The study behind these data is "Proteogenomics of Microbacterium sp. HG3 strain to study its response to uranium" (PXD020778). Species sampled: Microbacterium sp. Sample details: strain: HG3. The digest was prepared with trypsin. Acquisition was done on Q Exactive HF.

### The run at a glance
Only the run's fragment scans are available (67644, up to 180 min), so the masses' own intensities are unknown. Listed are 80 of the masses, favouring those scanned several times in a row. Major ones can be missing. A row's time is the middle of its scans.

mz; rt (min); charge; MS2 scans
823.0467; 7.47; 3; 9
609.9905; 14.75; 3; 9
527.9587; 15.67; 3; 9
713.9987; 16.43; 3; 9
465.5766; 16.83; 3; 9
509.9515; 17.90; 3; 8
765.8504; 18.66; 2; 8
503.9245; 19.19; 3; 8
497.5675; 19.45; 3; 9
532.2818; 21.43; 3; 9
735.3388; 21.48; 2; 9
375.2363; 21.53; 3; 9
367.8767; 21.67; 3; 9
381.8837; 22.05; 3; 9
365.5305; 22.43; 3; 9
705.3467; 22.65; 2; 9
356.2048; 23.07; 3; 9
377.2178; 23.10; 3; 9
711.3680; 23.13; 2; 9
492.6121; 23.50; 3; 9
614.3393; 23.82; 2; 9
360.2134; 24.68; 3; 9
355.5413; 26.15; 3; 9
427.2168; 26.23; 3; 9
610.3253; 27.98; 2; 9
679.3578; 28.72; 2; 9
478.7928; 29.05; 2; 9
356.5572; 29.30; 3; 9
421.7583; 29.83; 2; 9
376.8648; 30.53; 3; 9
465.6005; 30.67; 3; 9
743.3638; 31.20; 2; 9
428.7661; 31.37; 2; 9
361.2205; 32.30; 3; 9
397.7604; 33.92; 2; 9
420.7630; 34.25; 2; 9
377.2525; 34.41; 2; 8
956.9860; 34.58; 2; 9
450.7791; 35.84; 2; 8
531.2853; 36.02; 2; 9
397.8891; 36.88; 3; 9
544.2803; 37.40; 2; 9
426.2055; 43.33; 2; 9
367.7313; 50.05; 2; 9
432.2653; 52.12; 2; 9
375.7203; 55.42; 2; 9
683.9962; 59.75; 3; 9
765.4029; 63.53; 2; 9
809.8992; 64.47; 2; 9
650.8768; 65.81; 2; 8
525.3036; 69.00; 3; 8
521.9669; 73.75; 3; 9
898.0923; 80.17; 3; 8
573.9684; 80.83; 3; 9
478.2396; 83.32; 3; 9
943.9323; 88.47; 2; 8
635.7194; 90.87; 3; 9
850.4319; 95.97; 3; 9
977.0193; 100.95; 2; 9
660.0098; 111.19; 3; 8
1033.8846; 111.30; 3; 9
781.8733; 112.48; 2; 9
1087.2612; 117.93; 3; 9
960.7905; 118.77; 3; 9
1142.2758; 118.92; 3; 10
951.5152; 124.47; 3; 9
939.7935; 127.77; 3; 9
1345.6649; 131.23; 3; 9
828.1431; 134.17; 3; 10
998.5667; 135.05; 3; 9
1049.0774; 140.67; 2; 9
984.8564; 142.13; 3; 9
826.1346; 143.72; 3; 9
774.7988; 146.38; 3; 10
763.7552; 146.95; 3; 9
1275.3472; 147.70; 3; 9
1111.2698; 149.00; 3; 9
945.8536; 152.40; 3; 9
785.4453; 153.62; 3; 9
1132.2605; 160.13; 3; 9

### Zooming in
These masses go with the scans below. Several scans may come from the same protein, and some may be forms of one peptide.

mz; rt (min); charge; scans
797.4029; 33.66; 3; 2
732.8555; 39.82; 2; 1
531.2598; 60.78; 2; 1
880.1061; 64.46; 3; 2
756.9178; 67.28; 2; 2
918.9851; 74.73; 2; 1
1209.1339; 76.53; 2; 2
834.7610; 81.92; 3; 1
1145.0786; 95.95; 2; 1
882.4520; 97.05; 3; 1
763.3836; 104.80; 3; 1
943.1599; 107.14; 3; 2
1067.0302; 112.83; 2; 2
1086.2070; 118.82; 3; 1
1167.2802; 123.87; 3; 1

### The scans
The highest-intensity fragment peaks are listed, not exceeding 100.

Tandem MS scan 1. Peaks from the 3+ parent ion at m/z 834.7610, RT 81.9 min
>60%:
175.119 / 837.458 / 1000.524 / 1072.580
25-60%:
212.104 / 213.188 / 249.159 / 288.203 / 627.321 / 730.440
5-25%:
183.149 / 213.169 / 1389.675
Match: GRINDAPLYIDDSPNMTLVEIR (0.90)
Protein: Replicative DNA helicase (MLI01_02240, A0A4Y4B393, Microbacterium maritypicum)
Explained peaks: 175.119: y1, 212.104: int PN, 288.203: y2, 627.321: b6, 730.440: y6, 837.458: b8, 1000.524: b9, 1072.580: y9, 1389.675: y12

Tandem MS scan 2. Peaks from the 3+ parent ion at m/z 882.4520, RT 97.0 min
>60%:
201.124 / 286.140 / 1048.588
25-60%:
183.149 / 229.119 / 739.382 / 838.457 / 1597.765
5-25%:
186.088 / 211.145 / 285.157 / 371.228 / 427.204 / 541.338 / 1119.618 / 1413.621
Match: DLGLWNDEQRDALAPIVQAIHDR (0.90)
Explained peaks: 183.149: int PI-CO, 201.124: a2, 211.145: int PI, 229.119: b2, 286.140: b3, 427.204: y3, 739.382: y6, 838.457: y7, 1048.588: y9, 1119.618: y10, 1413.621: b12, 1597.765: b14

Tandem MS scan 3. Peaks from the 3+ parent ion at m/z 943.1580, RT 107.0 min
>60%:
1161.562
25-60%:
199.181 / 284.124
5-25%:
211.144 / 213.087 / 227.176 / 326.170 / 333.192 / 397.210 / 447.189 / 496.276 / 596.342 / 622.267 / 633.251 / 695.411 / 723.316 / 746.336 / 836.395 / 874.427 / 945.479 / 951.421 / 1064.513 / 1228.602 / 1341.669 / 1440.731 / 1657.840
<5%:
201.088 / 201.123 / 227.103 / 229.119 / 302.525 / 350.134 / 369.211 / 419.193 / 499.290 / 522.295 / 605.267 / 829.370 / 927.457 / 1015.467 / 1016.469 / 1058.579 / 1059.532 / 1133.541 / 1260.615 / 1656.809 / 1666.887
Match: LIPDAYGELKAPADLVPLDLTC[+57.0215]EWK (0.90)
Explained peaks: 199.181: a2, 201.123: int DL-CO, 211.144: int IP, 213.087: int PD, 227.176: b2, 229.119: int DL, 284.124: int PDA, 326.170: int IPD, 333.192: y2, 350.134: int DAY, 397.210: int IPDA, 447.189: int PDAY, 496.276: int PADLV, 622.267: y4, 633.251: int PDAYGE, 723.316: y5, 836.395: y6, 951.421: y7, 1064.513: y8, 1161.562: y9, 1260.615: y10, 1656.809: y14, 1666.887: b16

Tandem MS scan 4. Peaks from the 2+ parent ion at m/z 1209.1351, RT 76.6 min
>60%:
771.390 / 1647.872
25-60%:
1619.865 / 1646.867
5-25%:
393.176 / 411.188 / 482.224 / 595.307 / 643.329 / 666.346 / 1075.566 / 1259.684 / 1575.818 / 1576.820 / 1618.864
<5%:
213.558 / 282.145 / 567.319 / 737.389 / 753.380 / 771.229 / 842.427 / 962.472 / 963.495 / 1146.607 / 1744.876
Match: RKGWDYGVIALSTQAPPSEALAS (0.90)
Protein: Ribosome hibernation promoting factor (raiA, A0AAD3X458, Microbacterium maritypicum)
Explained peaks: 282.145: int PPS, 411.188: int PPSE, 482.224: int PPSEA, 595.307: int PPSEAL, 643.329: b5, 753.380: y8-H2O, 771.390: y8, 842.427: y9, 962.472: b8, 1075.566: b9, 1146.607: b10, 1259.684: b11, 1575.818: b14, 1576.820: b14 isotope, 1618.864: a15, 1646.867: b15

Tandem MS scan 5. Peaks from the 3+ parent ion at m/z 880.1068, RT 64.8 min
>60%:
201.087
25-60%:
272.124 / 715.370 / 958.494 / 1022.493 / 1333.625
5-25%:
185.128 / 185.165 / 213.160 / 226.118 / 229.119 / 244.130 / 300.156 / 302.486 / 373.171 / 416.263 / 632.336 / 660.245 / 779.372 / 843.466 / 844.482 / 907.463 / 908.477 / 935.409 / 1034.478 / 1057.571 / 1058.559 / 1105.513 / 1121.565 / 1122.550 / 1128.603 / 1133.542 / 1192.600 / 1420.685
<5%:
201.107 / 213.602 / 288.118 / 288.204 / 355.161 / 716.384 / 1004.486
Match: AEATDGDKFVALDLAVDKM[+15.9949]SEQLR (0.99)
Protein: Ribosome hibernation promoting factor (raiA, A0AAD3X458, Microbacterium maritypicum)
Explained peaks: 185.128: int AL, 201.087: b2, 229.119: int LD, 244.130: a3, 272.124: b3, 288.118: int ATD, 288.204: y2, 300.156: int ALD, 355.161: b4-H2O, 373.171: b4, 416.263: y3, 632.336: y5, 660.245: b7, 715.370: y6-CH4SO, 779.372: y6, 843.466: y7-CH4SO, 907.463: y7, 935.409: b9, 958.494: y8-CH4SO, 1004.486: y8-H2O, 1022.493: y8, 1034.478: b10, 1105.513: b11, 1121.565: y9, 1128.603: y10-CH4SO, 1192.600: y10, 1333.625: b13

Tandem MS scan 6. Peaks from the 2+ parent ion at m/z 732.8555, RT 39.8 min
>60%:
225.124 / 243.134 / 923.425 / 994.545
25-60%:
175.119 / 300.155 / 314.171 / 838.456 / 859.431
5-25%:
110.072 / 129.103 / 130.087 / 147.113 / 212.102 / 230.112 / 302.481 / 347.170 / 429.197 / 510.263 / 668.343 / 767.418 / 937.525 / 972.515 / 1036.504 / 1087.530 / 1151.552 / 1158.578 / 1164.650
Match: [+42.0106]-SIADISEERM[+15.9949]GAK (0.99)
Protein: Replicative DNA helicase (MLI01_02240, A0A4Y4B393, Microbacterium maritypicum)
Explained peaks: 129.103: y1-H2O, 130.087: y1-NH3, 147.113: y1, 225.124: b2-H2O, 243.134: b2, 300.155: int IAD, 314.171: b3, 429.197: b4, 859.431: y8-CH4SO, 923.425: y8, 972.515: y9-CH4SO, 1036.504: y9, 1158.578: y11-CH4SO
Probably mixed in: ATGAGLGVAVHAIGDR (2+, m/z 732.90): 175.119: y1, 230.112: b3, 347.170: y3, 668.343: y6, 767.418: y7, 838.456: y8, 937.525: y9, 994.545: y10, 1164.650: y12

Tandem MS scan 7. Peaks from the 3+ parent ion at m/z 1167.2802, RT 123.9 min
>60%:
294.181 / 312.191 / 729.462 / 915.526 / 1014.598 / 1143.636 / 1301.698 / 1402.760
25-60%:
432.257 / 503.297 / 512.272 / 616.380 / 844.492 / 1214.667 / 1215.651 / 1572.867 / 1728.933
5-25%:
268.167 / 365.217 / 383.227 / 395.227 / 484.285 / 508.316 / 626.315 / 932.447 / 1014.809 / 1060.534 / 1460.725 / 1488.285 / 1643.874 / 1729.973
Match: ITPLTAENGEFVLRDDGVGLTSAEVADLLATVGR (0.90)
Explained peaks: 294.181: b3-H2O, 312.191: b3, 383.227: int PLTA, 432.257: y4, 484.285: int VLRD, 503.297: y5, 508.316: b5-H2O, 512.272: int PLTAE, 616.380: y6, 626.315: int PLTAEN, 729.462: y7, 844.492: y8, 915.526: y9, 1014.598: y10, 1143.636: y11, 1214.667: y12, 1301.698: y13, 1402.760: y14, 1572.867: y16, 1728.933: y18

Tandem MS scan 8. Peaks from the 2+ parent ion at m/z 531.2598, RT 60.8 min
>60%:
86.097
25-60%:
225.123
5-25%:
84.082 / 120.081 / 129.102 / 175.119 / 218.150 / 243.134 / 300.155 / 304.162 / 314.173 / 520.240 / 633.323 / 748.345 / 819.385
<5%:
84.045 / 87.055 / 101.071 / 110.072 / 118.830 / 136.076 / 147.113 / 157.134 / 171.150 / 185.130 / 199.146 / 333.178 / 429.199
Compared with scan 6, this peptide measures about 403.19 Da lighter. Shared peaks include scan 6's b2, b3 and b4. Shifted by that mass: that scan's y8 to 520.240 (y4 here), y9 to 633.323 (y5 here).
Match: [+42.0106]-SIADISEER (0.99)
Protein: Replicative DNA helicase (MLI01_02240, A0A4Y4B393, Microbacterium maritypicum)
Explained peaks: 84.045: E-H2O immonium, 86.097: L/I immonium, 157.134: int IA-CO, 175.119: y1, 185.130: int IA, 225.123: b2-H2O, 243.134: b2, 300.155: int IAD, 304.162: y2, 314.173: b3, 429.199: b4, 520.240: y4, 633.323: y5, 748.345: y6, 819.385: y7

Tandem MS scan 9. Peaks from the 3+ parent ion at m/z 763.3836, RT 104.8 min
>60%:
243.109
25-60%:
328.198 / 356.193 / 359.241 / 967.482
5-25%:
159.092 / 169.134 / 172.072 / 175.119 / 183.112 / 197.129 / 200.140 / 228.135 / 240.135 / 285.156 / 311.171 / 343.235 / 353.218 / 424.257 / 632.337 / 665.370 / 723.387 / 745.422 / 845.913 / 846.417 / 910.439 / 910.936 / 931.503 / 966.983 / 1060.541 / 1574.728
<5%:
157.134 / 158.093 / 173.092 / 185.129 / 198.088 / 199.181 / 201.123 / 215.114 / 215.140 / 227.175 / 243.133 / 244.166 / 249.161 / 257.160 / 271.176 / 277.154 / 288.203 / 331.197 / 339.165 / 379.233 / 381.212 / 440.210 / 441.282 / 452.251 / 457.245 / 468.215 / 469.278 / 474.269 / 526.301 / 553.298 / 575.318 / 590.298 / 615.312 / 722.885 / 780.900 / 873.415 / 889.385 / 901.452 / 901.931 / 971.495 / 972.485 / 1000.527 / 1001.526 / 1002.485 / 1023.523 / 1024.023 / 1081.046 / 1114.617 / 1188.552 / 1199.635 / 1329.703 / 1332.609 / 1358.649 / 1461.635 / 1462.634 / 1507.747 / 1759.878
Match: AGNIIEMDDLREWLGTDALR (0.99)
Explained peaks: 157.134: int AL-CO, 158.093: y1-NH3, 159.092: W immonium, 172.072: int GN, 175.119: y1, 185.129: int AL, 199.181: int II-CO, 200.140: int NI-CO, 215.114: a3, 215.140: int IE-CO, 227.175: int II, 228.135: int NI, 243.109: b3, 243.133: int IE, 271.176: y2-NH3, 285.156: int GNI, 288.203: y2, 328.198: a4, 339.165: b4-NH3, 356.193: b4, 359.241: y3, 441.282: a5, 452.251: b5-NH3, 457.245: y4-NH3, 469.278: b5, 474.269: y4, 575.318: y5, 615.312: y6-NH3, 632.337: y6, 665.370: y11^2+, 722.885: y12^2+, 723.387: y12^2+ isotope, 745.422: y7, 845.913: y14^2+, 846.417: y14^2+ isotope, 901.931: y15-NH3^2+, 910.439: y15^2+, 910.936: y15^2+ isotope, 931.503: y8, 966.983: y16^2+, 1023.523: y17^2+, 1024.023: y17^2+ isotope, 1060.541: y9

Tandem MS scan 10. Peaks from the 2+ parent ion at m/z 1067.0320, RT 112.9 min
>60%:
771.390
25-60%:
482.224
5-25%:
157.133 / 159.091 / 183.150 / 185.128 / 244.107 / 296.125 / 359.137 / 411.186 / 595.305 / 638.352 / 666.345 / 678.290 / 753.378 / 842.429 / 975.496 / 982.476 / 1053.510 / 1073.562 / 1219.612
Compared with scan 4, the neutral mass is about 284.21 Da lighter. Shared peaks include that scan's y8 and y9. Moved by the same mass: that scan's b11 to 975.496 (b9 here).
Match: GWDYGVIALSTQAPPSEALAS (0.90)
Protein: Ribosome hibernation promoting factor (raiA, A0AAD3X458, Microbacterium maritypicum)
Explained peaks: 157.133: int IA-CO, 159.091: W immonium, 185.128: int IA, 244.107: b2, 359.137: b3, 411.186: int PPSE, 482.224: int PPSEA, 678.290: b6, 753.378: y8-H2O, 771.390: y8, 842.429: y9, 975.496: b9

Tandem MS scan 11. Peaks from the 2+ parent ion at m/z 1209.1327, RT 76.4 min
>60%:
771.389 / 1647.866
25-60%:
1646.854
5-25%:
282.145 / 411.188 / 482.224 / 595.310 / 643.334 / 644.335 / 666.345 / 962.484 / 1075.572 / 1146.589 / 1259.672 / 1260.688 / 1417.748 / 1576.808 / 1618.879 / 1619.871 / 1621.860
Same precursor as scan 4 and at about the same time. Recurring here: scan 4's b5, b8, b9, b10, b11, b15 and y8.
Match: RKGWDYGVIALSTQAPPSEALAS (0.90)
Protein: Ribosome hibernation promoting factor (raiA, A0AAD3X458, Microbacterium maritypicum)
Explained peaks: 282.145: int PPS, 411.188: int PPSE, 482.224: int PPSEA, 595.310: int PPSEAL, 643.334: b5, 771.389: y8, 962.484: b8, 1075.572: b9, 1146.589: b10, 1259.672: b11, 1618.879: a15, 1646.854: b15, 1647.866: b15 isotope

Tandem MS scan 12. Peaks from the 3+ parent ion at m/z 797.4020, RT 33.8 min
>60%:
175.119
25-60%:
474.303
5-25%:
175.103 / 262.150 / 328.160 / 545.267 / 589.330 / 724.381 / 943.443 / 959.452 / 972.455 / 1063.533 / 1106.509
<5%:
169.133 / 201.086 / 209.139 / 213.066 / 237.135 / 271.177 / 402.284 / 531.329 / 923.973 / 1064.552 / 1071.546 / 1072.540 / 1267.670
Match: EATSRPATEYPVVERDDSVIR (0.90)
Explained peaks: 175.119: y1, 201.086: b2, 271.177: y2-NH3, 474.303: y4, 545.267: b5, 589.330: y5, 724.381: y12^2+, 943.443: b9, 1071.546: y9-NH3, 1072.540: y9-NH3 isotope, 1106.509: b10, 1267.670: y11-NH3

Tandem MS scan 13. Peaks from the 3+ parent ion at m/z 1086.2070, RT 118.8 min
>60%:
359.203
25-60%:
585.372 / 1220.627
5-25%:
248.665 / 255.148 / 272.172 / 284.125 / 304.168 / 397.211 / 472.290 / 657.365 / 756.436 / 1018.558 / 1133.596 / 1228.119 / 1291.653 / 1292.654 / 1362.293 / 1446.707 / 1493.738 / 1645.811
Match: no peptide assigned

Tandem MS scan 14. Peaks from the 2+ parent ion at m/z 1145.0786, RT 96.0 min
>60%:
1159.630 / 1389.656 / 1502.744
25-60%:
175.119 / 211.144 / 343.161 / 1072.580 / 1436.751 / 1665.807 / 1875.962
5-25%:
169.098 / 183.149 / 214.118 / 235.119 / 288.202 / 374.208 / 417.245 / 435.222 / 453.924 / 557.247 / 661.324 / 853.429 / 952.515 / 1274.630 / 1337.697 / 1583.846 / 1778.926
Compared with scan 1, this peptide measures about 213.12 Da lighter. The peaks in common include scan 1's y1, y2, y9 and y12.
Match: INDAPLYIDDSPNMTLVEIR (0.99)
Protein: Replicative DNA helicase (MLI01_02240, A0A4Y4B393, Microbacterium maritypicum)
Explained peaks: 169.098: int AP, 175.119: y1, 183.149: int PL-CO, 211.144: int PL, 288.202: y2, 343.161: b3, 374.208: int PLY, 417.245: y3, 1072.580: y9, 1159.630: y10, 1274.630: y11, 1389.656: y12, 1502.744: y13, 1665.807: y14, 1778.926: y15, 1875.962: y16

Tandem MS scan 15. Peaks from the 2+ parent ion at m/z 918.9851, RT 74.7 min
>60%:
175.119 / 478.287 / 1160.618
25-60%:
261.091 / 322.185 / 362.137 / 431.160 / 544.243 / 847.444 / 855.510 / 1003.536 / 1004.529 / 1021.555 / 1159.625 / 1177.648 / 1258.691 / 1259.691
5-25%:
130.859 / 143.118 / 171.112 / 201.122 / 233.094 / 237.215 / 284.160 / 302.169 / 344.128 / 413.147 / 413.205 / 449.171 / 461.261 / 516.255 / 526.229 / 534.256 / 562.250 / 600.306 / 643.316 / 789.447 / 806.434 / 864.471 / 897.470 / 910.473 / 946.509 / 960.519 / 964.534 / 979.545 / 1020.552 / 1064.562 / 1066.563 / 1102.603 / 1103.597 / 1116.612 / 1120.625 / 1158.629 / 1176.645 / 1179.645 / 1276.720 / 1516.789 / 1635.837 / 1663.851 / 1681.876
Match: METSIVGVGVGITDRFR (0.99)
Protein: Ribosome hibernation promoting factor (raiA, A0AAD3X458, Microbacterium maritypicum)
Explained peaks: 143.118: int GI-CO, 171.112: int GI, 175.119: y1, 201.122: int SI, 233.094: a2, 261.091: b2, 284.160: int TSI-H2O, 302.169: int TSI, 322.185: y2, 344.128: b3-H2O, 362.137: b3, 431.160: b4-H2O, 449.171: b4, 461.261: y3-NH3, 478.287: y3, 534.256: a5, 544.243: b5-H2O, 562.250: b5, 643.316: b6-H2O, 789.447: y6-H2O, 847.444: y7-NH3, 864.471: y7, 910.473: precursor-NH3^2+, 946.509: y8-NH3, 1003.536: y9-NH3, 1020.552: y9, 1102.603: y10-NH3, 1103.597: y10-NH3 isotope, 1158.629: y11-H2O, 1159.625: y11-NH3, 1176.645: y11, 1258.691: y12-NH3, 1259.691: y12-NH3 isotope

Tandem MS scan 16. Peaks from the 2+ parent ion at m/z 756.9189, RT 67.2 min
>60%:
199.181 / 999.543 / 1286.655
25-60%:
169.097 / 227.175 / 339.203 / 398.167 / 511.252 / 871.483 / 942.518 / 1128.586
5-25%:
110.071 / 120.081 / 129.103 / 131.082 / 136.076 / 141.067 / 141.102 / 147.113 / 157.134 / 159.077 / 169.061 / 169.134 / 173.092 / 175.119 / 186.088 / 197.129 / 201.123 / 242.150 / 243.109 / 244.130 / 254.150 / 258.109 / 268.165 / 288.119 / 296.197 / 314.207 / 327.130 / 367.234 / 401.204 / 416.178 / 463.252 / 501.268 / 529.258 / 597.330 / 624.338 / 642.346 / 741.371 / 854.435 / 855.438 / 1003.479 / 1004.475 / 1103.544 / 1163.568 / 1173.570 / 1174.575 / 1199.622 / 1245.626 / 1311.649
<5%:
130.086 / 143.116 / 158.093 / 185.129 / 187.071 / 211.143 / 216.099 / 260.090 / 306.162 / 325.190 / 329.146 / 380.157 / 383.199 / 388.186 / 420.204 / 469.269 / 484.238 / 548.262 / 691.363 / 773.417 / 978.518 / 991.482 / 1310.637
Match: LLSAEGAIPLQNMR (0.90)
Protein: Replicative DNA helicase (MLI01_02240, A0A4Y4B393, Microbacterium maritypicum)
Explained peaks: 131.082: int SA-CO, 141.067: int SA-H2O, 157.134: int AI-CO, 158.093: y1-NH3, 159.077: int SA, 169.061: int EG-H2O, 175.119: y1, 185.129: int AI, 187.071: int EG, 199.181: a2, 201.123: int LS, 211.143: int IP, 227.175: b2, 242.150: int LQ, 258.109: int AEG, 288.119: int SAE, 296.197: b3-H2O, 306.162: y2, 314.207: b3, 329.146: int AEGA, 339.203: int PLQ, 367.234: b4-H2O, 401.204: int LSAE, 420.204: y3, 463.252: y8-NH3^2+, 548.262: y4, 624.338: b7-H2O, 642.346: b7, 691.363: y13-H2O^2+, 741.371: y6-NH3, 871.483: y7, 942.518: y8, 999.543: y9, 1128.586: y10, 1199.622: y11, 1286.655: y12
Probably mixed in: ANGSGDVTAALFTAHYVETGSAK (3+, m/z 756.37): 147.113: y1, 186.088: b2, 243.109: b3, 991.482: y9, 1163.568: y11, 1310.637: y12

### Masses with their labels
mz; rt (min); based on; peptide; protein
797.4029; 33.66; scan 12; EATSRPATEYPVVERDDSVIR; -
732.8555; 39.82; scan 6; [+42.0106]-SIADISEERM[+15.9949]GAK; Replicative DNA helicase (A0A4Y4B393)
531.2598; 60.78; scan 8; [+42.0106]-SIADISEER; Replicative DNA helicase (A0A4Y4B393)
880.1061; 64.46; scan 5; AEATDGDKFVALDLAVDKM[+15.9949]SEQLR; raiA
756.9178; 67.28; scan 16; LLSAEGAIPLQNMR; Replicative DNA helicase (A0A4Y4B393)
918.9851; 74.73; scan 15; METSIVGVGVGITDRFR; raiA
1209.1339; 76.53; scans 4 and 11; RKGWDYGVIALSTQAPPSEALAS; raiA
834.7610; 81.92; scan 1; GRINDAPLYIDDSPNMTLVEIR; Replicative DNA helicase (A0A4Y4B393)
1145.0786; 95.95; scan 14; INDAPLYIDDSPNMTLVEIR; Replicative DNA helicase (A0A4Y4B393)
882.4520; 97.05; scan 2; DLGLWNDEQRDALAPIVQAIHDR; -
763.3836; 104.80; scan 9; AGNIIEMDDLREWLGTDALR; -
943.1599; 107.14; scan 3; LIPDAYGELKAPADLVPLDLTC[+57.0215]EWK; -
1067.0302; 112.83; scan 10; GWDYGVIALSTQAPPSEALAS; raiA
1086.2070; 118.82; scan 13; unknown; -
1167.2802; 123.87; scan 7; ITPLTAENGEFVLRDDGVGLTSAEVADLLATVGR; -

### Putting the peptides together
- Scans 1, 6, 8, 14 and 16: 5 peptides of Replicative DNA helicase (MLI01_02240, A0A4Y4B393, Microbacterium maritypicum). These scans cover residues 2-14, 262-275 and 292-313 of its 457 residues.
- Scans 4, 5, 10, 11 and 15: 4 peptides of Ribosome hibernation promoting factor (raiA, A0AAD3X458, Microbacterium maritypicum). These scans cover residues 1-17, 69-92 and 196-218 of its 218 residues.